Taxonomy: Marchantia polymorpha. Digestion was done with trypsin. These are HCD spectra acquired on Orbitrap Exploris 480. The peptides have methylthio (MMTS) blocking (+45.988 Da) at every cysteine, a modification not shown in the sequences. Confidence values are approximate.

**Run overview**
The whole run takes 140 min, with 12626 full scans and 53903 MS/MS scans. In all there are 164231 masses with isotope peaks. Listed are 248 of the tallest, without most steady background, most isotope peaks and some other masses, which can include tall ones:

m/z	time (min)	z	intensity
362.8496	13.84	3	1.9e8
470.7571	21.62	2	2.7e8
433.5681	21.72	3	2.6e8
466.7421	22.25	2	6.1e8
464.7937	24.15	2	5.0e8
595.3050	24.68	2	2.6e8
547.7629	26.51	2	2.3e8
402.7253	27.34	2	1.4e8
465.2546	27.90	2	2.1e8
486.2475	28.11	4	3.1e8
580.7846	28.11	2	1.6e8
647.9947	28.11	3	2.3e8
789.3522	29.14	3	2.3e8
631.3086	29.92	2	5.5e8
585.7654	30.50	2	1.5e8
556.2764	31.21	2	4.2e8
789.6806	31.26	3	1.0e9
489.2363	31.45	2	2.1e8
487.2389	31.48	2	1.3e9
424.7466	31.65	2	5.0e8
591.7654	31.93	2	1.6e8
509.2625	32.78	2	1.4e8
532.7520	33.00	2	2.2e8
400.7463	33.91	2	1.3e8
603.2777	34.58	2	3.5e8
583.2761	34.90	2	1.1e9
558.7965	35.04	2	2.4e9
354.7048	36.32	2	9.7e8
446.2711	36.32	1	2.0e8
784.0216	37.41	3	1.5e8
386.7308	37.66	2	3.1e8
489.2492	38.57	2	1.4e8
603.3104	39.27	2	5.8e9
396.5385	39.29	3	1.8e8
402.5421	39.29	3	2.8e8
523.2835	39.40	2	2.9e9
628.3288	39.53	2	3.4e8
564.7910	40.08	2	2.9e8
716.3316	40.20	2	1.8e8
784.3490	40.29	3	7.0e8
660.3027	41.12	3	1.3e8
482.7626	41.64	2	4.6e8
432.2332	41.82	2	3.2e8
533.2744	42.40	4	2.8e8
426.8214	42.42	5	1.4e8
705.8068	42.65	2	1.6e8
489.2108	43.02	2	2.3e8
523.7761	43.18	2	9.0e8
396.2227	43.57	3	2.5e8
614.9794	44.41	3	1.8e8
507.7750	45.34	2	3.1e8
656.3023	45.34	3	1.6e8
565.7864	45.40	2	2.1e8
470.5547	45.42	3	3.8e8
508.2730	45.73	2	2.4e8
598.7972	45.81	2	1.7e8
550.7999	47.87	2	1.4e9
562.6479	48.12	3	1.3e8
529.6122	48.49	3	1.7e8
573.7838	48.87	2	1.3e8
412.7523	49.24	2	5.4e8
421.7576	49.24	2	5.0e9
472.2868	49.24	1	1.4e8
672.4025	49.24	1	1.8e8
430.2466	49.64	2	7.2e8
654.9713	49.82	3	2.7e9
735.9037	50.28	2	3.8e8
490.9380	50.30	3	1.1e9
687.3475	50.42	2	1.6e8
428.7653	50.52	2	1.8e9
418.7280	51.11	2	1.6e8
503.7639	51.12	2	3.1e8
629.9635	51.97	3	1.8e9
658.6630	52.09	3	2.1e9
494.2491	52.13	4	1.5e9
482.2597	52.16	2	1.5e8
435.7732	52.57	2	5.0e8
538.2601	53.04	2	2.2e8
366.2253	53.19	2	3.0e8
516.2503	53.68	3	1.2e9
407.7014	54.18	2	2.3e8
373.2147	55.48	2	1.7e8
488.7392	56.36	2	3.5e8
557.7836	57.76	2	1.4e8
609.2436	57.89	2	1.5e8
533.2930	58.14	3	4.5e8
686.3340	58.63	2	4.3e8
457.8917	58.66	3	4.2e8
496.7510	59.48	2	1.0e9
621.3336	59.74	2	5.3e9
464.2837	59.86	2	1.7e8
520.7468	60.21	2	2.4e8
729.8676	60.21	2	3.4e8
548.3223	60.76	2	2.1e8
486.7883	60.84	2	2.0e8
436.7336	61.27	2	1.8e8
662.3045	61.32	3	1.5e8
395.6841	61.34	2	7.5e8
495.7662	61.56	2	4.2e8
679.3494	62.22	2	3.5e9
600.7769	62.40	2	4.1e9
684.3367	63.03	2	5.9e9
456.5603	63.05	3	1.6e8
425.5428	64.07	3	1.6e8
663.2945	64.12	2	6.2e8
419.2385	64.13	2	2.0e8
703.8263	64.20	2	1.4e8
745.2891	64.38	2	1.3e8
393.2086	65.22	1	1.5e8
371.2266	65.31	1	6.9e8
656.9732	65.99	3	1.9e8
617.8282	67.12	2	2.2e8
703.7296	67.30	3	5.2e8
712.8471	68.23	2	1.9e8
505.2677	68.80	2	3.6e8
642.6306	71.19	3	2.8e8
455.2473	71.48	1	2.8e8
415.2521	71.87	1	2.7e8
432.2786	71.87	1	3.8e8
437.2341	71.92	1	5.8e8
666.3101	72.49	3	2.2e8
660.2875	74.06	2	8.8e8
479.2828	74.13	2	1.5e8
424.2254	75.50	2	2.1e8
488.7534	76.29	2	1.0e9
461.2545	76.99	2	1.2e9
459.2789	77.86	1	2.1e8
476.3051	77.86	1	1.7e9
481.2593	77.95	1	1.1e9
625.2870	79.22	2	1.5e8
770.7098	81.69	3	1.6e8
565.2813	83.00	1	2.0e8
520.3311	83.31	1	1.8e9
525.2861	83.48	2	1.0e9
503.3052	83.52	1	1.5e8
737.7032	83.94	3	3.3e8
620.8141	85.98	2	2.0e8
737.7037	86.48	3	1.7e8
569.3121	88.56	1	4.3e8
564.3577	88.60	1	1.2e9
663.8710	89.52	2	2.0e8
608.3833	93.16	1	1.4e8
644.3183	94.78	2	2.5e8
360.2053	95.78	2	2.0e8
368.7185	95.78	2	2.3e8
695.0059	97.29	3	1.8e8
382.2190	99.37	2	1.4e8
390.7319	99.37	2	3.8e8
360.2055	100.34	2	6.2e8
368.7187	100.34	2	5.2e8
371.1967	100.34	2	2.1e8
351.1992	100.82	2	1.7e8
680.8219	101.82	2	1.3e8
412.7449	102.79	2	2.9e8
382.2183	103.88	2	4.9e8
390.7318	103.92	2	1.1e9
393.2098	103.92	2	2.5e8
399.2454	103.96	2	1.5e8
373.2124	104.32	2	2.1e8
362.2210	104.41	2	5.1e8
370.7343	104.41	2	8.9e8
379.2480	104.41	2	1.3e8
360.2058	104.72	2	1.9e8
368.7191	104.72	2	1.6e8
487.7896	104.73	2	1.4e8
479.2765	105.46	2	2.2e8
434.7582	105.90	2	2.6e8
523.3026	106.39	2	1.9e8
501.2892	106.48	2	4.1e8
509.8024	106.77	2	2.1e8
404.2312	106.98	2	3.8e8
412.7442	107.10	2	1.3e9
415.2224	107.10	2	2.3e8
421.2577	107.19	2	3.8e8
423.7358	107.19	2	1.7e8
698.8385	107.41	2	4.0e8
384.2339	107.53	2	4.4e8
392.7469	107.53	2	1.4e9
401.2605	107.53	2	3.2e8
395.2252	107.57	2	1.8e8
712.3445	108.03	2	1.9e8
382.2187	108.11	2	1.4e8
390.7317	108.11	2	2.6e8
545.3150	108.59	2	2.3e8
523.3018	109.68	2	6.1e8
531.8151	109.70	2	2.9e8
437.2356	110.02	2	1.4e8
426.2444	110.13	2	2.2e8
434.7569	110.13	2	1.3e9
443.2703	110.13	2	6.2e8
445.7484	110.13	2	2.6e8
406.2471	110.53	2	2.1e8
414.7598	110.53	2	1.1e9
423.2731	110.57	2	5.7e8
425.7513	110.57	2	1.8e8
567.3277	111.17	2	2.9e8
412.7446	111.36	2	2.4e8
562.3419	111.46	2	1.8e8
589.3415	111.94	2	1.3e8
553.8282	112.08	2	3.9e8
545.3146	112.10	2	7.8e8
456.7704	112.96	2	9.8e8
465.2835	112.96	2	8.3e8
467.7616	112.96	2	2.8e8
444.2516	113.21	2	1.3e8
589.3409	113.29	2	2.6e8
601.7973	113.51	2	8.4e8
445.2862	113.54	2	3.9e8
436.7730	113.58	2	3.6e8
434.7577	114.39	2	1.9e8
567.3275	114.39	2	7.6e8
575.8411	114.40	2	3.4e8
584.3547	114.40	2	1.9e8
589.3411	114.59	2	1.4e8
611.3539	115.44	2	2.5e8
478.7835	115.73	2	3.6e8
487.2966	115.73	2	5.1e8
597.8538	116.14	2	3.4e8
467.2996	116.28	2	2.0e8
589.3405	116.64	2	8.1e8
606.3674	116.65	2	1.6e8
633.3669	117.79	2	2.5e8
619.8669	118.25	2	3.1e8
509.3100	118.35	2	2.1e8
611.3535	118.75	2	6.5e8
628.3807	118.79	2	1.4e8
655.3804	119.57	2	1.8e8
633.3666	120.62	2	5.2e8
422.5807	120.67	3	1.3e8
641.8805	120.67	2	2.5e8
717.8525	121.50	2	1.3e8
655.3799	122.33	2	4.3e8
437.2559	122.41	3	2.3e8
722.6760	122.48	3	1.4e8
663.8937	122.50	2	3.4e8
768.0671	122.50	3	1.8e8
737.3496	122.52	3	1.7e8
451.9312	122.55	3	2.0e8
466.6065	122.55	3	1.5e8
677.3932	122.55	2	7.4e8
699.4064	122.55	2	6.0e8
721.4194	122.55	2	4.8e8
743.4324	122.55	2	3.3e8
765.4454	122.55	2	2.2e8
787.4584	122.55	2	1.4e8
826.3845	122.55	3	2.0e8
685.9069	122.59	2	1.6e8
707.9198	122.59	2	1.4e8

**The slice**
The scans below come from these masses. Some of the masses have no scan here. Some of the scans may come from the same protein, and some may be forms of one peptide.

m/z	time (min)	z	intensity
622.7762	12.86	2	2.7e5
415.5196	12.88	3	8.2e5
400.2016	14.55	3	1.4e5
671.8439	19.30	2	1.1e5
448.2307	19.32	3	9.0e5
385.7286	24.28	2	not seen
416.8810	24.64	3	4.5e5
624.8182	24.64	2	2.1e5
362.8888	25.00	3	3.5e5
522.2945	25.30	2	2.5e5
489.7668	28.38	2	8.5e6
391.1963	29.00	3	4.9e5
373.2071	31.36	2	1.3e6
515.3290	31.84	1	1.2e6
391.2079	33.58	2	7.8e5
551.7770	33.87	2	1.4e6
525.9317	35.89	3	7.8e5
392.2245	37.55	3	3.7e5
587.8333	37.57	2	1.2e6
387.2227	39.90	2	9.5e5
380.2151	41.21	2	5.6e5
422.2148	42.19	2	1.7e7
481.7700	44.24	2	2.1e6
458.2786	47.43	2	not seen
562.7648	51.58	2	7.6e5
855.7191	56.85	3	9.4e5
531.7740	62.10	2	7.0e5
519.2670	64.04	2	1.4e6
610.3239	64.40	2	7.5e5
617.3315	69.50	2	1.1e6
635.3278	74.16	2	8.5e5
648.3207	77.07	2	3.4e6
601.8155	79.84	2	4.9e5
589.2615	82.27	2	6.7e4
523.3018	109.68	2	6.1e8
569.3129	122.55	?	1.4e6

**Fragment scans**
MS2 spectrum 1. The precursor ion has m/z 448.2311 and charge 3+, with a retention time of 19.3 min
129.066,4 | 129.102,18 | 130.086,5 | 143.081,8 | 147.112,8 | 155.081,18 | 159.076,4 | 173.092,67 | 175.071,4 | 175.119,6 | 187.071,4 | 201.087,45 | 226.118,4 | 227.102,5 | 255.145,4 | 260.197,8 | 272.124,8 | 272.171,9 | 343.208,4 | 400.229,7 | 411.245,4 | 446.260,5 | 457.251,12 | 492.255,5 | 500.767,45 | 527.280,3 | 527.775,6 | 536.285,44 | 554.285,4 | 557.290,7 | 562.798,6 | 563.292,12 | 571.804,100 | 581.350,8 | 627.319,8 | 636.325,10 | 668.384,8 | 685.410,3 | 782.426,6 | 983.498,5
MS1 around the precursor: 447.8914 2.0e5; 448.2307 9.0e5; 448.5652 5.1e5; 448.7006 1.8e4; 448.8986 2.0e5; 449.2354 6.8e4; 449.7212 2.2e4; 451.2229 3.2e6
Assignment: AEAASNNSGLRPR (prob. 99%)
From: Mannosylglycerate hydrolase MGH1-like glycoside hydrolase domain-containing protein (AXG93_203s1060, A0A176VKA5)
Ions assigned: 143.08 int AA | 159.08 int AS | 173.09 a2 | 175.12 y1 | 201.09 b2 | 255.15 y2-NH3 | 272.12 b3 | 272.17 y2 | 343.21 y6++ | 400.23 y7++ | 411.25 y3-NH3 | 457.25 y8++ | 492.26 y9-NH3++ | 500.77 y9++ | 527.28 y10-H2O++ | 527.78 y10-NH3++ | 536.29 y10++ | 562.80 y11-H2O++ | 563.29 y11-NH3++ | 571.80 y11++ | 581.35 y5-NH3 | 627.32 y12-H2O++ | 636.33 y12++ | 668.38 y6-NH3 | 685.41 y6 | 782.43 y7-NH3 | 983.50 y9-NH3

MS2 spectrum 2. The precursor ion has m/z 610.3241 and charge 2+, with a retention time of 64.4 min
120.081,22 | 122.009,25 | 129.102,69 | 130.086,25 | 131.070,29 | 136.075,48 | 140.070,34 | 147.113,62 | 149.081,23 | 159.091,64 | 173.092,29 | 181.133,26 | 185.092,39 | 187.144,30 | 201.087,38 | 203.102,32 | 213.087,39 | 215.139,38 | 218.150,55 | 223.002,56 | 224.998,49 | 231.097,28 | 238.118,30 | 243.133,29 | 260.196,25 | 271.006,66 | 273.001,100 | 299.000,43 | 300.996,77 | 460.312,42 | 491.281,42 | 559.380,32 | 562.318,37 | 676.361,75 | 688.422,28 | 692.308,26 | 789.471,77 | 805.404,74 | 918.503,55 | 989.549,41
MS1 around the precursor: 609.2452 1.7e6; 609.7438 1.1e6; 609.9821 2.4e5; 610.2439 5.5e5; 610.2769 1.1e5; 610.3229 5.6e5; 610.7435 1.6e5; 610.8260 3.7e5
Assignment: ETAETEVSLLK (prob. 99%)
From: Uncharacterized protein (AXG93_903s1110, A0A176VZB9)
Ions assigned: 129.10 y1-H2O | 130.09 y1-NH3 | 147.11 y1 | 203.10 a2 | 213.09 b2-H2O | 231.10 b2 | 260.20 y2 | 460.31 y4 | 559.38 y5 | 688.42 y6 | 789.47 y7 | 989.55 y9
Likely co-fragmented peptide: CCLENASSVAK (2+, m/z 608.74): 218.15 y2 | 299.00 b2 | 491.28 y5 | 562.32 y6 | 676.36 y7 | 805.40 y8

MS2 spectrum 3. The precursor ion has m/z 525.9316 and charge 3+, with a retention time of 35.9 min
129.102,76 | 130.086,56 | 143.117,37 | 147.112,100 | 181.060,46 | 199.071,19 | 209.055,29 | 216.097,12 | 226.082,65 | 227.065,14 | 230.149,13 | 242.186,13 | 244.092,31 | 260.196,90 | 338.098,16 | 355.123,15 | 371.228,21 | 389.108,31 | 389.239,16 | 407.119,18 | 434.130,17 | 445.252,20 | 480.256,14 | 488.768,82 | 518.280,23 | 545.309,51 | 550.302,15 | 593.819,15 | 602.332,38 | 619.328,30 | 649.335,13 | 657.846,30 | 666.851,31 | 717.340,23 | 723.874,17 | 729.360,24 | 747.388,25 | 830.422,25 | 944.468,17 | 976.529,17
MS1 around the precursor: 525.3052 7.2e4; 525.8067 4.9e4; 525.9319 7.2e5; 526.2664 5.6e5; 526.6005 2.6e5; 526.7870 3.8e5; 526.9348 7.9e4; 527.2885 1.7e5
Assignment: ENENLSK[Methyl]QTEELK (prob. 90%)
From: Uncharacterized protein (AXG93_903s1110, A0A176VZB9)
Ions assigned: 129.10 y1-H2O | 130.09 y1-NH3 | 147.11 y1 | 216.10 a2 | 226.08 b2-H2O | 227.07 b2-NH3 | 230.15 int SK[Methyl] | 242.19 y2-H2O | 244.09 b2 | 260.20 y2 | 355.12 b3-H2O | 371.23 y3-H2O | 389.24 y3 | 445.25 y7++ | 480.26 y8-NH3++ | 488.77 y8++ | 518.28 y4 | 545.31 y9++ | 593.82 y10-NH3++ | 602.33 y10++ | 619.33 y5 | 657.85 y11-H2O++ | 666.85 y11++ | 723.87 y12++ | 747.39 y6 | 976.53 y8

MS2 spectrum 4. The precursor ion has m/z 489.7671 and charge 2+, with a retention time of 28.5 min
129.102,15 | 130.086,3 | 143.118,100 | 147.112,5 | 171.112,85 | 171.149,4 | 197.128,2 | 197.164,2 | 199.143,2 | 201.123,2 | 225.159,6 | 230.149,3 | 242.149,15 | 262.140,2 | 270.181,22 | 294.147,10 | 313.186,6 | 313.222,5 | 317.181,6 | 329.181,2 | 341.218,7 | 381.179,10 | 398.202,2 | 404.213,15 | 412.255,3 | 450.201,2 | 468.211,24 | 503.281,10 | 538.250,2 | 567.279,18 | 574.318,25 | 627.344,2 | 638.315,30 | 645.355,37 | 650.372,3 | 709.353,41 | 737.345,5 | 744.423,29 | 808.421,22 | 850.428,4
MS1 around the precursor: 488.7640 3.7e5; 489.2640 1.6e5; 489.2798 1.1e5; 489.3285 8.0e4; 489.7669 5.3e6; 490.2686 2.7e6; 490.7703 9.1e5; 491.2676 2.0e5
Assignment: AVVAAVSSM[Oxidation]K (prob. 99%)
From: Small ribosomal subunit protein uS5c (AXG93_4346s1010, A0A176WU79)
Ions assigned: 129.10 y1-H2O | 130.09 y1-NH3 | 143.12 a2 | 147.11 y1 | 171.11 b2 | 171.15 int VV-CO | 199.14 int VV | 230.15 y2-CH4SO | 242.15 int VAA | 270.18 b3 | 294.15 y2 | 313.22 a4 | 317.18 y3-CH4SO | 329.18 int AAVS | 341.22 b4 | 381.18 y3 | 404.21 y4-CH4SO | 412.26 b5 | 450.20 y4-H2O | 468.21 y4 | 503.28 y5-CH4SO | 567.28 y5 | 574.32 y6-CH4SO | 638.32 y6 | 645.36 y7-CH4SO | 709.35 y7 | 744.42 y8-CH4SO | 808.42 y8

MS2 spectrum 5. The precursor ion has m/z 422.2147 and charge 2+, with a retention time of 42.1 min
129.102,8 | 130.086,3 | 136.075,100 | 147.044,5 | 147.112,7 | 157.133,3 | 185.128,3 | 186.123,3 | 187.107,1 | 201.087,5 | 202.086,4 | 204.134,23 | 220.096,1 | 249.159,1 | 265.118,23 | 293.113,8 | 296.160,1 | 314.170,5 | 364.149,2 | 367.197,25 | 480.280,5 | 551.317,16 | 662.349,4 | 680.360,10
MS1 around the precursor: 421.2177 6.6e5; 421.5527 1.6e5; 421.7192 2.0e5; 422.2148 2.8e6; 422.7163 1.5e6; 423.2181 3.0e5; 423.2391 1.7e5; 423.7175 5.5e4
Assignment: YEALYGK (prob. 99%)
From: Small ribosomal subunit protein uS5c (AXG93_4346s1010, A0A176WU79)
Ions assigned: 129.10 y1-H2O | 130.09 y1-NH3 | 136.08 immonium Y | 147.11 y1 | 157.13 int AL-CO | 185.13 int AL | 186.12 y2-H2O | 187.11 y2-NH3 | 201.09 int EA | 204.13 y2 | 265.12 a2 | 293.11 b2 | 296.16 int EAL-H2O | 314.17 int EAL | 364.15 b3 | 367.20 y3 | 480.28 y4 | 551.32 y5 | 662.35 y6-H2O | 680.36 y6

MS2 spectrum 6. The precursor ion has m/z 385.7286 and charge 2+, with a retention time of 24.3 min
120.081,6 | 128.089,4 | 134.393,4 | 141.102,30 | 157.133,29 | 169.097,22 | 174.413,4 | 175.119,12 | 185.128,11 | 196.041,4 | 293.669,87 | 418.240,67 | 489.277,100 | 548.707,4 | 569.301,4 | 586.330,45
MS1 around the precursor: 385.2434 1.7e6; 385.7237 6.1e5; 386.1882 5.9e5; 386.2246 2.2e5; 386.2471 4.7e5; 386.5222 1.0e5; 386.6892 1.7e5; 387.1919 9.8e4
Assignment: LAPAGSVR (prob. 80%); or other (prob. 20%)
From: Methyltransferase (AXG93_3005s1130, A0A176WLD1), if the peptide is right
Ions assigned: 141.10 int AP-CO | 157.13 a2 | 169.10 int AP | 175.12 y1 | 185.13 b2 | 293.67 y6++ | 418.24 y4 | 489.28 y5 | 569.30 y6-NH3 | 586.33 y6

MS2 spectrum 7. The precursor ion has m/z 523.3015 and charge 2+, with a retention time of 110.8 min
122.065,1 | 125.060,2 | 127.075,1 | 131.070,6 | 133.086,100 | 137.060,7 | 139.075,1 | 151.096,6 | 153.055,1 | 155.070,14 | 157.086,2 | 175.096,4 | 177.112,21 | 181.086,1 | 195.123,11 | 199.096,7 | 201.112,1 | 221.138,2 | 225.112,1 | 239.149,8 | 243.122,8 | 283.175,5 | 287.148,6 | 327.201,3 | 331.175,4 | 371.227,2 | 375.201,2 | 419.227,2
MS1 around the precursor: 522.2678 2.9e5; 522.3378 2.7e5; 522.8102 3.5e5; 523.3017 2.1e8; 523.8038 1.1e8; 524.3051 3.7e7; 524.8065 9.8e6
Assignment: unknown

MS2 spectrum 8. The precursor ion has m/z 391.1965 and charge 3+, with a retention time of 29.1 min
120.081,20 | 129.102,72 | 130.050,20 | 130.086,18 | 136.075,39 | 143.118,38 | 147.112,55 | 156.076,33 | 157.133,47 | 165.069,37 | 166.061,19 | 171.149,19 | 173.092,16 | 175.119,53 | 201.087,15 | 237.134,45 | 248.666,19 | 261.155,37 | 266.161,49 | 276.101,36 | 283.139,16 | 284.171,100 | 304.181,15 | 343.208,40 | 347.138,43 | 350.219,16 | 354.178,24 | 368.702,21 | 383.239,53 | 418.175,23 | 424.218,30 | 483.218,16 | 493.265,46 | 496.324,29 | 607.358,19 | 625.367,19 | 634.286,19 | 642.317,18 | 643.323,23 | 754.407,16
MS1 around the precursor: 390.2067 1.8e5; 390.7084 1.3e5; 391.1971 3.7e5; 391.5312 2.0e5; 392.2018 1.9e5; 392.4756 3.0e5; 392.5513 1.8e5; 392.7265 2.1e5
Assignment: M[Oxidation]QAAEELVHK (prob. 99%)
From: Uncharacterized protein (AXG93_903s1110, A0A176VZB9)
Ions assigned: 129.10 y1-H2O | 130.09 y1-NH3 | 147.11 y1 | 248.67 y4++ | 266.16 y2-H2O | 276.10 b2 | 283.14 b3-CH4SO | 284.17 y2 | 304.18 y5-H2O++ | 347.14 b3 | 350.22 int LVH | 354.18 b4-CH4SO | 368.70 y6-H2O++ | 383.24 y3 | 418.18 b4 | 483.22 b5-CH4SO | 496.32 y4 | 607.36 y5-H2O | 625.37 y5 | 754.41 y6

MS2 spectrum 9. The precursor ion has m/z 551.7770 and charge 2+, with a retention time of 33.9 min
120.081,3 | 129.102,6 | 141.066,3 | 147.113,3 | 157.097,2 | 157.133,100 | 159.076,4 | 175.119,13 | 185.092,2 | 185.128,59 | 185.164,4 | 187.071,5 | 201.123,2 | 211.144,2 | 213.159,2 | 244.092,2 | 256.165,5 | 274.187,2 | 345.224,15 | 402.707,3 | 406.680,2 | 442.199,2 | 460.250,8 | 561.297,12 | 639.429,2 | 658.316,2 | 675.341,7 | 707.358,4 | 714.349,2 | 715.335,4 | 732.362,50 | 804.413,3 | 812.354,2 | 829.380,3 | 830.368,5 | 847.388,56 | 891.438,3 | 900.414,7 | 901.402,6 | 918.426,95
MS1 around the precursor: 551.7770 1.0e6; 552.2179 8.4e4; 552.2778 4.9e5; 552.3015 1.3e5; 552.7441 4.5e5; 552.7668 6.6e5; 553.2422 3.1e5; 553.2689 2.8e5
Assignment: ALADGNTDAVR (prob. 99%)
From: Uncharacterized protein (AXG93_903s1110, A0A176VZB9)
Ions assigned: 157.13 a2 | 159.08 int AD-CO | 175.12 y1 | 185.13 b2 | 187.07 int AD | 244.09 int ADG | 256.17 b3 | 274.19 y2 | 345.22 y3 | 460.25 y4 | 561.30 y5 | 658.32 y6-NH3 | 675.34 y6 | 714.35 y7-H2O | 715.34 y7-NH3 | 732.36 y7 | 830.37 y8-NH3 | 847.39 y8 | 900.41 y9-H2O | 901.40 y9-NH3 | 918.43 y9

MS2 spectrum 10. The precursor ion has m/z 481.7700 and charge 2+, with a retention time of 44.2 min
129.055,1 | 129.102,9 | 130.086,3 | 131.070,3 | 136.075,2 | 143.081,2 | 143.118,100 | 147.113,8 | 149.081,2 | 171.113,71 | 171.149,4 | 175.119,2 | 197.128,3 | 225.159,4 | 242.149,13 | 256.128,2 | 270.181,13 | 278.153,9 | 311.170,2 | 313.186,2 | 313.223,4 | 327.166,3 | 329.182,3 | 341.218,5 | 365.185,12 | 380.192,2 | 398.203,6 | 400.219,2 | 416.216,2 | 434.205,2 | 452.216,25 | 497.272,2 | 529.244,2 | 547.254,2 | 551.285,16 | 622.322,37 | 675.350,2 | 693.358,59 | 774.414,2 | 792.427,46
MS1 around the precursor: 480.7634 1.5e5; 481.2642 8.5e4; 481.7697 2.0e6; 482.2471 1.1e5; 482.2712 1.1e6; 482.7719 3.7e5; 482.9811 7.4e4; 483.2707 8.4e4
Against scan 4, the neutral mass is about 15.99 Da lighter. Shared peaks include that scan's b2, b3, b4 and y1. Shifted by that mass: that scan's y2 to 278.15, y3 to 365.19, y4 to 452.22, y5 to 551.29, y6 to 622.32.
Assignment: AVVAAVSSMK (prob. 99%)
From: Small ribosomal subunit protein uS5c (AXG93_4346s1010, A0A176WU79)
Ions assigned: 129.10 y1-H2O | 130.09 y1-NH3 | 143.08 int AA | 143.12 a2 | 147.11 y1 | 171.11 b2 | 242.15 int VAA | 270.18 b3 | 278.15 y2 | 313.22 a4 | 329.18 int AAVS | 341.22 b4 | 365.19 y3 | 434.21 y4-H2O | 452.22 y4 | 551.29 y5 | 622.32 y6 | 675.35 y7-H2O | 693.36 y7 | 774.41 y8-H2O | 792.43 y8

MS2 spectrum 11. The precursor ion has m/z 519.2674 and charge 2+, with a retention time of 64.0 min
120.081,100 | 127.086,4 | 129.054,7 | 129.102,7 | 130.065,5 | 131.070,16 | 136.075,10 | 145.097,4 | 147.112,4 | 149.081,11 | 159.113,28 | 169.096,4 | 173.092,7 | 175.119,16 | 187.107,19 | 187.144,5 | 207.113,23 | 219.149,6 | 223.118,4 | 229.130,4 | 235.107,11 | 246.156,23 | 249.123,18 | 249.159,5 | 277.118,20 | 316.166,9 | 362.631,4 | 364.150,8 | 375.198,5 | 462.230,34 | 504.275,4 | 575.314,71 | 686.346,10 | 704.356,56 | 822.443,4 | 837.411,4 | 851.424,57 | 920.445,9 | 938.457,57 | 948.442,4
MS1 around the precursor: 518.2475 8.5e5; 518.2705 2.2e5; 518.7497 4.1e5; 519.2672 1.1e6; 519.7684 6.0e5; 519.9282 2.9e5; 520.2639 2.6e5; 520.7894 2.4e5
Assignment: VSFELSEAR (prob. 99%)
From: Uncharacterized protein (AXG93_903s1110, A0A176VZB9)
Ions assigned: 120.08 immonium F | 159.11 a2 | 169.10 b2-H2O | 175.12 y1 | 187.11 b2 | 207.11 int SF-CO | 229.13 y2-NH3 | 235.11 int SF | 246.16 y2 | 249.12 int FE-CO | 277.12 int FE | 316.17 b3-H2O | 364.15 int SFE | 375.20 y3 | 462.23 y4 | 575.31 y5 | 686.35 y6-H2O | 704.36 y6 | 851.42 y7 | 920.45 y8-H2O | 938.46 y8

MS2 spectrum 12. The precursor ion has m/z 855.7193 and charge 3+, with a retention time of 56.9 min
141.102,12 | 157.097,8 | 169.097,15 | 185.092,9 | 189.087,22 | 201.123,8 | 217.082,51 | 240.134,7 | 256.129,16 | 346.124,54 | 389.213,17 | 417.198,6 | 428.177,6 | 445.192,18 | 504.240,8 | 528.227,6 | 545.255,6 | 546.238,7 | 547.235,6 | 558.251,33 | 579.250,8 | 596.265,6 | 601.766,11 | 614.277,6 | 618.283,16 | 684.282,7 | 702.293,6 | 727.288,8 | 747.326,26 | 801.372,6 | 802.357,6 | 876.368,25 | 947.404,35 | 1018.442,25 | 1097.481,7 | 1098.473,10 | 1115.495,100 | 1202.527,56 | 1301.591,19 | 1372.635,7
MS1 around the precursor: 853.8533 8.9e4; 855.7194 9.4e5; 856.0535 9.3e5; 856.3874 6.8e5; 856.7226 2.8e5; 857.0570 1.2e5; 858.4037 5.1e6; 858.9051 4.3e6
Assignment: SEEVTSSVGDTTAVSPAAEENDGNAK (prob. 99%)
From: glutamine--tRNA ligase (AXG93_1615s1570, A0A176VVR5)
Ions assigned: 141.10 int PA-CO | 157.10 int VG | 169.10 int PA | 185.09 int SP | 189.09 a2 | 201.12 y2-NH3 | 217.08 b2 | 240.13 int PAA | 256.13 int SPA | 346.12 b3 | 389.21 y4 | 417.20 a4 | 445.19 b4 | 504.24 y5 | 528.23 b5-H2O | 546.24 b5 | 558.25 y11++ | 601.77 y12++ | 618.28 y6 | 702.29 b7-H2O | 747.33 y7 | 876.37 y8 | 947.40 y9 | 1018.44 y10 | 1097.48 y11-H2O | 1098.47 y11-NH3 | 1115.50 y11 | 1202.53 y12 | 1301.59 y13 | 1372.64 y14

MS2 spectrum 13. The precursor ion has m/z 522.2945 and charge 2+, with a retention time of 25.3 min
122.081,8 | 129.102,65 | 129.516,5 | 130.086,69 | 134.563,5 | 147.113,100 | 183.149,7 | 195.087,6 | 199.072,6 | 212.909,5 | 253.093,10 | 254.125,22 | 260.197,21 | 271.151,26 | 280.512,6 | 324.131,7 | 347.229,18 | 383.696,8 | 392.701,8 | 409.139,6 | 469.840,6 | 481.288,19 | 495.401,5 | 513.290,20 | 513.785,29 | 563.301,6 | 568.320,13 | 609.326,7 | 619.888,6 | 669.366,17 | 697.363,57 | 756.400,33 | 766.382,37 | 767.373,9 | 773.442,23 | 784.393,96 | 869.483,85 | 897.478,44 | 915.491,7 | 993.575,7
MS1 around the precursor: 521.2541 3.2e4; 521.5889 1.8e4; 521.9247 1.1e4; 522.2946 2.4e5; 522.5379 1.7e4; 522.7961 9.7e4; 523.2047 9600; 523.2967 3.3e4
Assignment: NRPISESLK (prob. 99%)
From: glutamine--tRNA ligase (AXG93_1615s1570, A0A176VVR5)
Ions assigned: 129.10 y1-H2O | 130.09 y1-NH3 | 147.11 y1 | 254.13 b2-NH3 | 260.20 y2 | 271.15 b2 | 347.23 y3 | 383.70 b7-H2O++ | 392.70 b7++ | 481.29 b4 | 513.29 parent-H2O++ | 513.79 parent-NH3++ | 563.30 y5 | 568.32 b5 | 669.37 a6 | 697.36 b6 | 756.40 a7 | 766.38 b7-H2O | 767.37 b7-NH3 | 773.44 y7 | 784.39 b7 | 869.48 a8 | 897.48 b8

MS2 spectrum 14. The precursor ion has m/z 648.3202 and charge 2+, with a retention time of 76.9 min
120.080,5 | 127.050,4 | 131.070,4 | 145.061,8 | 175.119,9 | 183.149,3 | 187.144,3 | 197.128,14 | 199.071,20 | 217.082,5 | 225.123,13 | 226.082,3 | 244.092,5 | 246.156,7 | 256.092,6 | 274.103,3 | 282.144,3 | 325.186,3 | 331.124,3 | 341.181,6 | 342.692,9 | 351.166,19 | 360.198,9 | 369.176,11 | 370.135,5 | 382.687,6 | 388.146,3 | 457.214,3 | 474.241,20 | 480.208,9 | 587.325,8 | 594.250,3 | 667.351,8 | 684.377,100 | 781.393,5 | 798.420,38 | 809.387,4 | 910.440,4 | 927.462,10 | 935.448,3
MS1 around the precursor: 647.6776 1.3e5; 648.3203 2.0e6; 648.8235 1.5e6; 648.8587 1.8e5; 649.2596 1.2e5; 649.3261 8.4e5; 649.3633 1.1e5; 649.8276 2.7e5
Assignment: [Gln->pyro-Glu]-QIGSENPLNNAR (prob. 99%)
From: Small ribosomal subunit protein uS5c (AXG93_4346s1010, A0A176WU79)
Ions assigned: 127.05 int GS-H2O | 145.06 int GS | 175.12 y1 | 197.13 a2 | 199.07 int SE-H2O | 217.08 int SE | 225.12 b2 | 226.08 int EN-H2O | 244.09 int EN | 246.16 y2 | 256.09 int GSE-H2O | 274.10 int GSE | 282.14 b3 | 325.19 int NPL | 331.12 int SEN | 341.18 a4 | 342.69 y6++ | 351.17 b4-H2O | 360.20 y3 | 369.18 b4 | 388.15 int GSEN | 457.21 y4-NH3 | 474.24 y4 | 480.21 b5-H2O | 587.33 y5 | 594.25 b6-H2O | 667.35 y6-NH3 | 684.38 y6 | 781.39 y7-NH3 | 798.42 y7 | 910.44 y8-NH3 | 927.46 y8

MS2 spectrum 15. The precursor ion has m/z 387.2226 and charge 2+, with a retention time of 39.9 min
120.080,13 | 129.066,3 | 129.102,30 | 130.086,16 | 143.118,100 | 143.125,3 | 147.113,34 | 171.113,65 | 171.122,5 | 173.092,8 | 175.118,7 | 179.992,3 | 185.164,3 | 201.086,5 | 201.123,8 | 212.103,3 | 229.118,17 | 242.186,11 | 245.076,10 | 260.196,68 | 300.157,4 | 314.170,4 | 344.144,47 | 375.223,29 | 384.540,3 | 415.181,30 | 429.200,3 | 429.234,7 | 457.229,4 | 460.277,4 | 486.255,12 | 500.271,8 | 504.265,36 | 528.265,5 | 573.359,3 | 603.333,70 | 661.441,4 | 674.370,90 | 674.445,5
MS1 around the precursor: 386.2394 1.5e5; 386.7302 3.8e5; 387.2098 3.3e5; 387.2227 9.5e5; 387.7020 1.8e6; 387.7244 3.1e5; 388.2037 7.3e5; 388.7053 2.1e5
Assignment: VAVEDLK (prob. 99%)
From: Tetratricopeptide SHNi-TPR domain-containing protein (AXG93_1520s1310, A0A176VHB6)
Ions assigned: 129.10 y1-H2O | 130.09 y1-NH3 | 143.12 a2 | 147.11 y1 | 171.11 b2 | 201.12 int VE-CO | 229.12 int VE | 242.19 a3 | 245.08 int ED | 260.20 y2 | 300.16 int AVE | 344.14 int VED | 375.22 y3 | 415.18 int AVED | 457.23 int VEDL | 486.26 y4-H2O | 504.27 y4 | 603.33 y5 | 674.37 y6

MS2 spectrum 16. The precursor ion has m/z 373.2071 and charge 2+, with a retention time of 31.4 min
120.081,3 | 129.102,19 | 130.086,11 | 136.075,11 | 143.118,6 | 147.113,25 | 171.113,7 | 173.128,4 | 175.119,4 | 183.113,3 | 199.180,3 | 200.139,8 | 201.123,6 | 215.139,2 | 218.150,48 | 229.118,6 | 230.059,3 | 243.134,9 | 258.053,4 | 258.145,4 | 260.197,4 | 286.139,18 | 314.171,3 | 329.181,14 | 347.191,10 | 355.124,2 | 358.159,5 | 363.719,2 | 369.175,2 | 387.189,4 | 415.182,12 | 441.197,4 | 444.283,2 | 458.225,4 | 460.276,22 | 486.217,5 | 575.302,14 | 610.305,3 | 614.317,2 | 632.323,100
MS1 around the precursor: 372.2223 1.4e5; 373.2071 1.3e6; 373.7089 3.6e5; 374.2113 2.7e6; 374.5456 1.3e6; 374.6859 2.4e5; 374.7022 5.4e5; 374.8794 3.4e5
Assignment: IGDLEAK (prob. 99%)
From: Uncharacterized protein (AXG93_903s1110, A0A176VZB9)
Ions assigned: 129.10 y1-H2O | 130.09 y1-NH3 | 143.12 a2 | 147.11 y1 | 171.11 b2 | 200.14 y2-H2O | 201.12 y2-NH3 | 215.14 int LE-CO | 218.15 y2 | 229.12 int DL | 243.13 int LE | 258.15 a3 | 286.14 b3 | 314.17 int LEA | 329.18 y3-H2O | 347.19 y3 | 358.16 int DLE | 415.18 int GDLE | 460.28 y4 | 575.30 y5 | 614.32 y6-H2O | 632.32 y6

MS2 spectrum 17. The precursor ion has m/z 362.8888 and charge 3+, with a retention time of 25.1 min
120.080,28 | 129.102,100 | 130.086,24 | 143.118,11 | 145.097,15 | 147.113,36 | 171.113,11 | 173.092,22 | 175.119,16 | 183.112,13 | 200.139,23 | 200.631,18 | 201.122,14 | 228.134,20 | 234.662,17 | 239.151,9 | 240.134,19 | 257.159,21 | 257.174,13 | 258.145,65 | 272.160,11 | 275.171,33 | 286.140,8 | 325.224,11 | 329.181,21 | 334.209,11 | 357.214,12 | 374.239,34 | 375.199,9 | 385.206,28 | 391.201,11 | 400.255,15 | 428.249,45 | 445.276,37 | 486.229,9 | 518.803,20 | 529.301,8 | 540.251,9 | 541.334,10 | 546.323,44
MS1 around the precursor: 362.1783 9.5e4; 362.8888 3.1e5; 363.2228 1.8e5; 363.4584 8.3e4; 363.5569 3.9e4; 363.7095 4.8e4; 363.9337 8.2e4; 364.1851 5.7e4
Assignment: AKEVITAVQK (prob. 99%)
From: Small ribosomal subunit protein uS5c (AXG93_4346s1010, A0A176WU79)
Ions assigned: 129.10 y1-H2O | 130.09 y1-NH3 | 143.12 int AV-CO | 145.10 int TA-CO | 147.11 y1 | 171.11 int AV | 173.09 int TA | 183.11 b2-NH3 | 200.14 b2 | 228.13 int VQ | 257.16 y2-H2O | 258.15 y2-NH3 | 272.16 int TAV | 275.17 y2 | 329.18 b3 | 357.21 b7++ | 374.24 y3 | 400.26 a4 | 428.25 b4 | 445.28 y4 | 529.30 y5-NH3 | 541.33 b5 | 546.32 y5

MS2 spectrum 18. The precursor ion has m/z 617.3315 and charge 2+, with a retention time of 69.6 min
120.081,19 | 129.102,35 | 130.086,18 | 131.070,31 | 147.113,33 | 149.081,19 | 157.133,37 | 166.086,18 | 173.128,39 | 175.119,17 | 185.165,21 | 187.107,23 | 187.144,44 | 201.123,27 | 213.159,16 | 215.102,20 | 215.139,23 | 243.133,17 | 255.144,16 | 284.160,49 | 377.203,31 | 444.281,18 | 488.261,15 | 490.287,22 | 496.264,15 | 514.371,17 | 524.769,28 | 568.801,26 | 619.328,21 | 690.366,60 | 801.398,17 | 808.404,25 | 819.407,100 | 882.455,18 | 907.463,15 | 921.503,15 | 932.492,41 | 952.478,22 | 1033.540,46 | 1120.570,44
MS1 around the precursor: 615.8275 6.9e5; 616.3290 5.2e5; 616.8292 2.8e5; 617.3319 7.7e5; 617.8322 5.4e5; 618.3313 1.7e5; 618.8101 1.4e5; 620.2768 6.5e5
Assignment: ISTLEAELTEK (prob. 99%)
From: Uncharacterized protein (AXG93_903s1110, A0A176VZB9)
Ions assigned: 129.10 y1-H2O | 130.09 y1-NH3 | 147.11 y1 | 173.13 a2 | 187.14 int TL-CO | 201.12 b2 | 215.14 int TL | 243.13 int LE | 284.16 b3-H2O | 377.20 y3 | 490.29 y4 | 619.33 y5 | 690.37 y6 | 801.40 y7-H2O | 819.41 y7 | 932.49 y8 | 1033.54 y9 | 1120.57 y10

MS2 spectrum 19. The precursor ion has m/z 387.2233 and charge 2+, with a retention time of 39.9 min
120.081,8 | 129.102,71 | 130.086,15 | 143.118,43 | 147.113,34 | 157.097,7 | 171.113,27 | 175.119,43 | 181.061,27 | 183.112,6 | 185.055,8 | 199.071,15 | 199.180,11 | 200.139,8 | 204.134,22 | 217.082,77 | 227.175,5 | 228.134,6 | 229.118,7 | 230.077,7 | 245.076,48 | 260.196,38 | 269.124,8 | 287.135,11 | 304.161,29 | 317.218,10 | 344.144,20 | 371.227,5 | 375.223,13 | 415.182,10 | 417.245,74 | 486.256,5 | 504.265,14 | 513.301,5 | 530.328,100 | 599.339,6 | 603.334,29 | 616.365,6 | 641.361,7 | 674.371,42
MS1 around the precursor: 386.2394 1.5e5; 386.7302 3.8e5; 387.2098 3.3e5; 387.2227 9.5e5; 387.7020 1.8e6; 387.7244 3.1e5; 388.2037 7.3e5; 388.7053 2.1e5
Same precursor as scan 15 and at about the same time. The peaks in common include scan 15's b2, y1, y2, y3, y4, y5 and y6.
Assignment: VAVEDLK (prob. 99%)
From: Tetratricopeptide SHNi-TPR domain-containing protein (AXG93_1520s1310, A0A176VHB6)
Ions assigned: 129.10 y1-H2O | 130.09 y1-NH3 | 143.12 a2 | 147.11 y1 | 171.11 b2 | 260.20 y2 | 344.14 int VED | 375.22 y3 | 415.18 int AVED | 486.26 y4-H2O | 504.27 y4 | 603.33 y5 | 674.37 y6

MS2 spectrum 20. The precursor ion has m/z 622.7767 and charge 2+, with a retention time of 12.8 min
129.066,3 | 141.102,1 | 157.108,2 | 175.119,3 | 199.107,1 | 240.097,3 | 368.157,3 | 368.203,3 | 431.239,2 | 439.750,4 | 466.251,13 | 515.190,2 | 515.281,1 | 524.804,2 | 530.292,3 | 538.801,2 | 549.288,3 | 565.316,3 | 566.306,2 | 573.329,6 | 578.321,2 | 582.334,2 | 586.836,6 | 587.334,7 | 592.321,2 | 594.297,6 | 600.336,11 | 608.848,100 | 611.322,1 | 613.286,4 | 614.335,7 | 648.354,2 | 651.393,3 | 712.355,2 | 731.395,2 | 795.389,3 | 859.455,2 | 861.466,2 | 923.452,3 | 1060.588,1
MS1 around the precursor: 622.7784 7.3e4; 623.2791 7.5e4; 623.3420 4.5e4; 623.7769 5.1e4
Assignment: EQQM[Oxidation]VM[Oxidation]PGHR (prob. 90%)
From: Translocon Sec61/SecY plug domain-containing protein (AXG93_3256s1600, A0A176VKI9)
Ions assigned: 157.11 y1-H2O | 175.12 y1 | 240.10 b2-H2O | 368.16 b3-H2O | 466.25 y4 | 515.19 b4-H2O | 549.29 y5-CH4SO | 613.29 y5 | 648.35 y6-CH4SO | 712.36 y6 | 795.39 y7-CH4SO | 923.45 y8-CH4SO

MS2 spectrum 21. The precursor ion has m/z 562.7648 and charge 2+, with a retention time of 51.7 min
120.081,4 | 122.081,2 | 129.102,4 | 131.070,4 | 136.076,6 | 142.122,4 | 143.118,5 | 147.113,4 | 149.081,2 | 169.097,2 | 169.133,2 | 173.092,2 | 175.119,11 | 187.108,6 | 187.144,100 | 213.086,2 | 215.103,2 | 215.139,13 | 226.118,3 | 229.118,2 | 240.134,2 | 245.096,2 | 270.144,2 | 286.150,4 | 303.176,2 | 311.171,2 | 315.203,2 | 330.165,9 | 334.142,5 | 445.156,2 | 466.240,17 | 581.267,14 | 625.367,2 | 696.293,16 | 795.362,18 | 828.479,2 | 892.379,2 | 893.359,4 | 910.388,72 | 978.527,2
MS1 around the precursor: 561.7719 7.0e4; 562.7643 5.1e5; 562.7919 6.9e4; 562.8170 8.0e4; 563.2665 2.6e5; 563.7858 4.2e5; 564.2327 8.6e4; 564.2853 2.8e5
Assignment: TIDVDDYQR (prob. 99%)
From: Uncharacterized protein (AXG93_903s1110, A0A176VZB9)
Ions assigned: 136.08 immonium Y | 175.12 y1 | 187.11 int DV-CO | 187.14 a2 | 215.10 int DV | 215.14 b2 | 229.12 int ID | 286.15 y2-NH3 | 303.18 y2 | 330.17 b3 | 445.16 int DVDD | 466.24 y3 | 581.27 y4 | 696.29 y5 | 795.36 y6 | 892.38 y7-H2O | 893.36 y7-NH3 | 910.39 y7

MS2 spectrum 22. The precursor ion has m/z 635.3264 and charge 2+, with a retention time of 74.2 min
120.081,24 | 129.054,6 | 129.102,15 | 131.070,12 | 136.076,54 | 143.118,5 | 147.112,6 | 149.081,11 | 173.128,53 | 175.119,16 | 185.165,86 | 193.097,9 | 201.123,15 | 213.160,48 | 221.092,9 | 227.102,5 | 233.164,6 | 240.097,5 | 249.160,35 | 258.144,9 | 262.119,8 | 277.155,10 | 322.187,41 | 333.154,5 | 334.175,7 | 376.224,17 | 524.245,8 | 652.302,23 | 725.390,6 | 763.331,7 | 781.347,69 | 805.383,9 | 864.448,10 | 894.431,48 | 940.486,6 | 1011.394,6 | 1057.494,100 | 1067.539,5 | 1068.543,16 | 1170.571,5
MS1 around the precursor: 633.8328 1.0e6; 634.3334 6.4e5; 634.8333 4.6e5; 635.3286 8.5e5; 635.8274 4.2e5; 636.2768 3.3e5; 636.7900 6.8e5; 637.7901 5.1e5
Assignment: VIYIEQSDFR (prob. 99%)
From: glutamine--tRNA ligase (AXG93_1615s1570, A0A176VVR5)
Ions assigned: 120.08 immonium F | 136.08 immonium Y | 175.12 y1 | 185.17 a2 | 213.16 b2 | 249.16 int IY-CO | 277.16 int IY | 322.19 y2 | 376.22 b3 | 524.25 y4 | 652.30 y5 | 763.33 y6-H2O | 781.35 y6 | 894.43 y7 | 1057.49 y8 | 1170.57 y9

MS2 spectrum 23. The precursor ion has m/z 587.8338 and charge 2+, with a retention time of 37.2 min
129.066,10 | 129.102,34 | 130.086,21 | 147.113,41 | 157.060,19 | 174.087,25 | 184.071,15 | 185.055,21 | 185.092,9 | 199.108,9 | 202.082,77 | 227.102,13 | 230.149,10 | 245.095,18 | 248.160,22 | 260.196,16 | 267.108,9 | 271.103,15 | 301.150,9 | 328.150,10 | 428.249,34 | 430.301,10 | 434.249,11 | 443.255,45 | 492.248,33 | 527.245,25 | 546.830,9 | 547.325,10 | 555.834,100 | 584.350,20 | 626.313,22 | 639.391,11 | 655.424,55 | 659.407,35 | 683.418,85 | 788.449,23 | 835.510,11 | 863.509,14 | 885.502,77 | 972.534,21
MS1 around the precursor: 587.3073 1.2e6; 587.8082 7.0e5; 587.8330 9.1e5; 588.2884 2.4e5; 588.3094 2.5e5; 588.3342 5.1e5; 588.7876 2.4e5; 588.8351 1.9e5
Assignment: RNLVTVPM[Oxidation]TK (prob. 90%)
From: Small ribosomal subunit protein uS5c (AXG93_4346s1010, A0A176WU79)
Ions assigned: 129.10 y1-H2O | 130.09 y1-NH3 | 147.11 y1 | 230.15 y2-H2O | 248.16 y2 | 428.25 y4-CH4SO | 492.25 y4 | 555.83 parent-CH4SO++ | 584.35 b5 | 655.42 a6 | 683.42 b6 | 863.51 b8-CH4SO

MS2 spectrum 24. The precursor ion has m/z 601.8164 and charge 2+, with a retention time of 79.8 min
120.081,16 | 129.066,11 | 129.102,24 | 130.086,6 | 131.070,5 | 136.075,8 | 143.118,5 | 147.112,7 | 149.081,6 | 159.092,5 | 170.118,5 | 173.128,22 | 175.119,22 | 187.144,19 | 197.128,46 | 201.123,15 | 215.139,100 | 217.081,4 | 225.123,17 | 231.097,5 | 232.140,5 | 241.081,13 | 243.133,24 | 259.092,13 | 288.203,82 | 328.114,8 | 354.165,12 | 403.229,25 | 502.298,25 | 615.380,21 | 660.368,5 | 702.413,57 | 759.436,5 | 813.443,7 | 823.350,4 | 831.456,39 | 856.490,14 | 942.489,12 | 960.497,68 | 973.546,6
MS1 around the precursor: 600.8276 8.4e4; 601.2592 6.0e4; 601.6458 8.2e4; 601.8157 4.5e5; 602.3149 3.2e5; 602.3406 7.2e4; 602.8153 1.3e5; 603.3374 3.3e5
Assignment: EIEESLVDLR (prob. 99%)
From: Tetratricopeptide SHNi-TPR domain-containing protein (AXG93_1520s1310, A0A176VHB6)
Ions assigned: 173.13 int SL-CO | 175.12 y1 | 201.12 int SL | 215.14 a2 | 217.08 int ES | 225.12 b2-H2O | 231.10 int EE-CO | 241.08 int EE-H2O | 243.13 b2 | 259.09 int EE | 288.20 y2 | 354.17 b3-H2O | 403.23 y3 | 502.30 y4 | 615.38 y5 | 702.41 y6 | 813.44 y7-H2O | 831.46 y7 | 942.49 y8-H2O | 960.50 y8

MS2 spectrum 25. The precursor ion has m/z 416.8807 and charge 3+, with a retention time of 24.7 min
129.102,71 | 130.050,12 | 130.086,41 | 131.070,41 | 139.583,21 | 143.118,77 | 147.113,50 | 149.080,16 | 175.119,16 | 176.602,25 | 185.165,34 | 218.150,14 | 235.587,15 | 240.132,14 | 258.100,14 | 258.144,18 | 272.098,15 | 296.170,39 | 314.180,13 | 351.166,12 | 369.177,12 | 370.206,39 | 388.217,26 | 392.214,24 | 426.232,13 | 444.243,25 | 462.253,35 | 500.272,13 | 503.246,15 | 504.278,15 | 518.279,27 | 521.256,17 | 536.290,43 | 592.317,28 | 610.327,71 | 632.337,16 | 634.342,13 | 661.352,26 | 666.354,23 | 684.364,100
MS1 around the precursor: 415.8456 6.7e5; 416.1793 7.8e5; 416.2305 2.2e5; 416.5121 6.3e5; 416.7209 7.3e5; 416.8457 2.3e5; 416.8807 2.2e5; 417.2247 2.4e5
Assignment: EKEVELESSAK (prob. 99%)
From: Uncharacterized protein (AXG93_903s1110, A0A176VZB9)
Ions assigned: 129.10 y1-H2O | 130.09 y1-NH3 | 147.11 y1 | 218.15 y2 | 240.13 b2-H2O | 258.14 b2 | 369.18 b3-H2O | 392.21 y4 | 503.25 y5-H2O | 521.26 y5 | 634.34 y6

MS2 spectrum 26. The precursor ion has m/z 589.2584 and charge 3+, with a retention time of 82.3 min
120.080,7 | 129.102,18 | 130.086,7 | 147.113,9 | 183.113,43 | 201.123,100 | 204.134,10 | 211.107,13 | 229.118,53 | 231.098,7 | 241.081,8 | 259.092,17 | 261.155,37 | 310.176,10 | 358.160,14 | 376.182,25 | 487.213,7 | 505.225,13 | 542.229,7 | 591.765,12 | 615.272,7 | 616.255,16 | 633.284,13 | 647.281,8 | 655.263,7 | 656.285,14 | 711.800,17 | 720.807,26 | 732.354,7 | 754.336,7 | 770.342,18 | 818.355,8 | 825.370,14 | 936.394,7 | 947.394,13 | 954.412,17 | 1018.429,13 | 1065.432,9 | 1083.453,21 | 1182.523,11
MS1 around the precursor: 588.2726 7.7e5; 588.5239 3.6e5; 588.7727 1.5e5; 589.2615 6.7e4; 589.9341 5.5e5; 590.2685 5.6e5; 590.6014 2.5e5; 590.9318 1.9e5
Assignment: unidentified

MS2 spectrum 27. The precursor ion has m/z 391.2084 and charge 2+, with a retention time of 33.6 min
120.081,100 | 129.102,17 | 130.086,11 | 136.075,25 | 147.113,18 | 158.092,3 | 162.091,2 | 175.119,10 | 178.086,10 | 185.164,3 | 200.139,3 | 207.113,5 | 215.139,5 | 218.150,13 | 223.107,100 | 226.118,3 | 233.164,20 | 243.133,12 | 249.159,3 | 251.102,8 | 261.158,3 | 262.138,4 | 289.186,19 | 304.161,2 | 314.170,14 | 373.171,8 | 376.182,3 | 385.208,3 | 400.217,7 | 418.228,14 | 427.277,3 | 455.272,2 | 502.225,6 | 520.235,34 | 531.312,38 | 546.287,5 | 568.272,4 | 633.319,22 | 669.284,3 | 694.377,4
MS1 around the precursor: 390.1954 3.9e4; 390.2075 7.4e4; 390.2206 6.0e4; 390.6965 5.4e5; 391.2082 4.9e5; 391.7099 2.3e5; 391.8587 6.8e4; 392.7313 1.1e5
Assignment: SYLEAAK (prob. 99%)
From: Uncharacterized protein (AXG93_903s1110, A0A176VZB9)
Ions assigned: 129.10 y1-H2O | 130.09 y1-NH3 | 136.08 immonium Y | 147.11 y1 | 200.14 y2-H2O | 215.14 int LE-CO | 218.15 y2 | 223.11 a2 | 243.13 int LE | 251.10 b2 | 289.19 y3 | 314.17 int LEA | 385.21 int LEAA | 400.22 y4-H2O | 418.23 y4 | 531.31 y5 | 694.38 y6

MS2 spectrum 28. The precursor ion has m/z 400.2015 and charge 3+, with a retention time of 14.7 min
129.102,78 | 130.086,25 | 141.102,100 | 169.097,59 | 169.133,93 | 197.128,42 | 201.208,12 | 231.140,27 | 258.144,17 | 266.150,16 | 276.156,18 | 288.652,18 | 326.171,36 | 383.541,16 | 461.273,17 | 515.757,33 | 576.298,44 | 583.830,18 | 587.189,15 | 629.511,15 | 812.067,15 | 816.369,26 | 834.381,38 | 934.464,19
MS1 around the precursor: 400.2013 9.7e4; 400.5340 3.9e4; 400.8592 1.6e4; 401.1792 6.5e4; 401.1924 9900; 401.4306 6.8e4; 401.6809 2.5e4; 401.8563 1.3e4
Assignment: PAPVEEN[Deamidated]GKEK (prob. 99%)
From: glutamine--tRNA ligase (AXG93_1615s1570, A0A176VVR5)
Ions assigned: 129.10 y1-H2O | 130.09 y1-NH3 | 141.10 a2 | 169.10 b2 | 169.13 int PV-CO | 197.13 int PV | 231.14 y4++ | 258.14 y2-H2O | 266.15 b3 | 276.16 y2 | 288.65 y5++ | 326.17 int PVE | 461.27 y4 | 515.76 y9++ | 576.30 y5 | 816.37 y7-H2O | 834.38 y7

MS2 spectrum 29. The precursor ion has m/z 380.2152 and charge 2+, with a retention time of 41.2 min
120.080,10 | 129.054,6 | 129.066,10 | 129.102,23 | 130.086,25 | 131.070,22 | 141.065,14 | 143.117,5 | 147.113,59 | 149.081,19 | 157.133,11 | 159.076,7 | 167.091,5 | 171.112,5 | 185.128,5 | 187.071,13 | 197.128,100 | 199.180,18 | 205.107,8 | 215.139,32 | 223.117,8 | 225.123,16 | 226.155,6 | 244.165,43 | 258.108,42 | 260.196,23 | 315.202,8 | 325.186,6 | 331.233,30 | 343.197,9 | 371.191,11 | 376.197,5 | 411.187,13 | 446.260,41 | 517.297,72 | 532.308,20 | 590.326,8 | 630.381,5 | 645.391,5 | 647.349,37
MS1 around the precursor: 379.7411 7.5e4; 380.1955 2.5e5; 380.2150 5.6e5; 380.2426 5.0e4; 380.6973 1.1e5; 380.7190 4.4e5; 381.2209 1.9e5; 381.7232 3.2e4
Assignment: ELADAIK (prob. 99%)
From: Uncharacterized protein (AXG93_903s1110, A0A176VZB9)
Ions assigned: 129.10 y1-H2O | 130.09 y1-NH3 | 147.11 y1 | 215.14 a2 | 225.12 b2-H2O | 258.11 int ADA | 260.20 y2 | 331.23 y3 | 371.19 int LADA | 411.19 b4-H2O | 446.26 y4 | 517.30 y5 | 630.38 y6

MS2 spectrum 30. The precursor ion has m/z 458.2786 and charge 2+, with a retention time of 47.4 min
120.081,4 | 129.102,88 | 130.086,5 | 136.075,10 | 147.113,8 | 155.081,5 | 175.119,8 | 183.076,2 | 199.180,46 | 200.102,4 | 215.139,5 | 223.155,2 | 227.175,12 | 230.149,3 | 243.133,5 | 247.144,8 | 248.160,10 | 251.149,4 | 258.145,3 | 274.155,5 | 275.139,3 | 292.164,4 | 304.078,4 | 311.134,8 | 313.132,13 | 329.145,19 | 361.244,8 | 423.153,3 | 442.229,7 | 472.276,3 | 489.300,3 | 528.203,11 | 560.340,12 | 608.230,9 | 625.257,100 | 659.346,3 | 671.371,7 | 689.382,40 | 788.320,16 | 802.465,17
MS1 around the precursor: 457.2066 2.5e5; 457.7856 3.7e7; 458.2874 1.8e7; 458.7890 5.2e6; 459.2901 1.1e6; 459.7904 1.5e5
Assignment: LLEAQITK (prob. 99%)
From: Myotubularin phosphatase domain-containing protein (AXG93_4413s1000, A0A176W1H4)
Ions assigned: 129.10 y1-H2O | 130.09 y1-NH3 | 147.11 y1 | 199.18 a2 | 227.18 b2 | 230.15 y2-H2O | 248.16 y2 | 311.13 int EAQ-H2O | 329.15 int EAQ | 361.24 y3 | 442.23 int LEAQ | 472.28 y4-NH3 | 489.30 y4 | 560.34 y5 | 671.37 y6-H2O | 689.38 y6 | 802.47 y7

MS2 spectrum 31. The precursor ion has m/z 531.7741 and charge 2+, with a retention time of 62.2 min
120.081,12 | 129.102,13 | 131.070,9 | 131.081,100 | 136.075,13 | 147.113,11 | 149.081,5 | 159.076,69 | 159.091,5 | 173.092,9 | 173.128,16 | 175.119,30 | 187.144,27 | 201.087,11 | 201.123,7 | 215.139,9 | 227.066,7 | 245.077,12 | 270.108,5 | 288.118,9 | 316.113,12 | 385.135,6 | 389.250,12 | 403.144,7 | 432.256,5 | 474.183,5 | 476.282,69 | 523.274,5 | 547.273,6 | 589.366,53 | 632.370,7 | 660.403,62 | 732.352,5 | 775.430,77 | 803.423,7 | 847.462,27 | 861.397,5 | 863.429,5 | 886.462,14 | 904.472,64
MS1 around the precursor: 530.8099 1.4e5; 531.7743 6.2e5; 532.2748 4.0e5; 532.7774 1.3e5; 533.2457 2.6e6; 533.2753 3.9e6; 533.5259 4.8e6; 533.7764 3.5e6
Assignment: SAEDALSTLR (prob. 99%)
From: Uncharacterized protein (AXG93_903s1110, A0A176VZB9)
Ions assigned: 131.08 a2 | 159.08 b2 | 173.09 int AE-CO | 173.13 int LS-CO | 175.12 y1 | 187.14 int TL-CO | 201.09 int AE | 201.12 int LS | 215.14 int TL | 227.07 int ED-H2O | 245.08 int ED | 270.11 b3-H2O | 288.12 b3 | 316.11 int AED | 385.14 b4-H2O | 389.25 y3 | 403.14 b4 | 474.18 b5 | 476.28 y4 | 589.37 y5 | 660.40 y6 | 775.43 y7 | 886.46 y8-H2O | 904.47 y8

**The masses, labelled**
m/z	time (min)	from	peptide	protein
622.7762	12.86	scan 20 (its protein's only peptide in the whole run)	EQQM[Oxidation]VM[Oxidation]PGHR	Translocon Sec61/SecY plug domain-containing protein (A0A176VKI9) (rests on one peptide)
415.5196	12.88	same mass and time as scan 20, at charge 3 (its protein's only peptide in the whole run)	EQQM[Oxidation]VM[Oxidation]PGHR	Translocon Sec61/SecY plug domain-containing protein (A0A176VKI9) (rests on one peptide)
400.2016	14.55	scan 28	PAPVEEN[Deamidated]GKEK	glutamine--tRNA ligase (A0A176VVR5)
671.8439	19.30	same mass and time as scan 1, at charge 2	AEAASNNSGLRPR	Mannosylglycerate hydrolase MGH1-like glycoside hydrolase domain-containing protein (A0A176VKA5)
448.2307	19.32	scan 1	AEAASNNSGLRPR	Mannosylglycerate hydrolase MGH1-like glycoside hydrolase domain-containing protein (A0A176VKA5)
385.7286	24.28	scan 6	LAPAGSVR (uncertain)	Methyltransferase (A0A176WLD1), if the peptide is right
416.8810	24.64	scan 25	EKEVELESSAK	Uncharacterized protein (A0A176VZB9)
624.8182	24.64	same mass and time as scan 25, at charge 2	EKEVELESSAK	Uncharacterized protein (A0A176VZB9)
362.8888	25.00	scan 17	AKEVITAVQK	Small ribosomal subunit protein uS5c (A0A176WU79)
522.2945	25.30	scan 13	NRPISESLK	glutamine--tRNA ligase (A0A176VVR5)
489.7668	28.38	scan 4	AVVAAVSSM[Oxidation]K	Small ribosomal subunit protein uS5c (A0A176WU79)
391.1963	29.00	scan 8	M[Oxidation]QAAEELVHK	Uncharacterized protein (A0A176VZB9)
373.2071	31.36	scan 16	IGDLEAK	Uncharacterized protein (A0A176VZB9)
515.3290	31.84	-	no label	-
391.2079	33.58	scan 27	SYLEAAK	Uncharacterized protein (A0A176VZB9)
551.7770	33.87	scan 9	ALADGNTDAVR	Uncharacterized protein (A0A176VZB9)
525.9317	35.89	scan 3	ENENLSK[Methyl]QTEELK	Uncharacterized protein (A0A176VZB9)
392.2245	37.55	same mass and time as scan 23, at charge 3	RNLVTVPM[Oxidation]TK	Small ribosomal subunit protein uS5c (A0A176WU79)
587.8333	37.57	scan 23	RNLVTVPM[Oxidation]TK	Small ribosomal subunit protein uS5c (A0A176WU79)
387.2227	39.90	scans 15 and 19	VAVEDLK	Tetratricopeptide SHNi-TPR domain-containing protein (A0A176VHB6)
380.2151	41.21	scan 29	ELADAIK	Uncharacterized protein (A0A176VZB9)
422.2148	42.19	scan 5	YEALYGK	Small ribosomal subunit protein uS5c (A0A176WU79)
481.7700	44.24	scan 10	AVVAAVSSMK	Small ribosomal subunit protein uS5c (A0A176WU79)
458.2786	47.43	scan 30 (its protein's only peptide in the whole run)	LLEAQITK	Myotubularin phosphatase domain-containing protein (A0A176W1H4) (rests on one peptide)
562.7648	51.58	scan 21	TIDVDDYQR	Uncharacterized protein (A0A176VZB9)
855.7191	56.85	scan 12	SEEVTSSVGDTTAVSPAAEENDGNAK	glutamine--tRNA ligase (A0A176VVR5)
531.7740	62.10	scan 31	SAEDALSTLR	Uncharacterized protein (A0A176VZB9)
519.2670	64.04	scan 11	VSFELSEAR	Uncharacterized protein (A0A176VZB9)
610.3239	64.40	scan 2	ETAETEVSLLK	Uncharacterized protein (A0A176VZB9)
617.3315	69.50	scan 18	ISTLEAELTEK	Uncharacterized protein (A0A176VZB9)
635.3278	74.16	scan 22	VIYIEQSDFR	glutamine--tRNA ligase (A0A176VVR5)
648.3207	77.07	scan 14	[Gln->pyro-Glu]-QIGSENPLNNAR	Small ribosomal subunit protein uS5c (A0A176WU79)
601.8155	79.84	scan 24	EIEESLVDLR	Tetratricopeptide SHNi-TPR domain-containing protein (A0A176VHB6)
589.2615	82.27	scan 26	no label	-
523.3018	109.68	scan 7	probably a PEG-type polymer or detergent, in a series with steps of C2H4O	-
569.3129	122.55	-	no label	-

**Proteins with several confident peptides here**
- Scans 2, 3, 8, 9, 11, 16, 18, 21, 25, 27, 29 and 31: 12 peptides of Uncharacterized protein (AXG93_903s1110, A0A176VZB9). These scans cover residues 106-114, 240-246, 320-330, 778-787, 897-903, 1028-1038, 1156-1162, 1227-1237, 1253-1262, 1332-1342, 1367-1375 and 1470-1482 of its 2387 residues.
- Scans 4, 5, 10, 14, 17 and 23: 5 peptides of Small ribosomal subunit protein uS5c (AXG93_4346s1010, A0A176WU79). These scans cover residues 93-99, 197-206, 213-222 and 272-293 of its 311 residues.
- Scans 12, 13, 22 and 28: 4 peptides of glutamine--tRNA ligase (AXG93_1615s1570, A0A176VVR5). These scans cover residues 2-12, 213-238, 401-409 and 642-651 of its 809 residues.
- Scans 15, 19 and 24: 2 peptides of Tetratricopeptide SHNi-TPR domain-containing protein (AXG93_1520s1310, A0A176VHB6). These scans cover residues 309-315 and 325-334 of its 455 residues.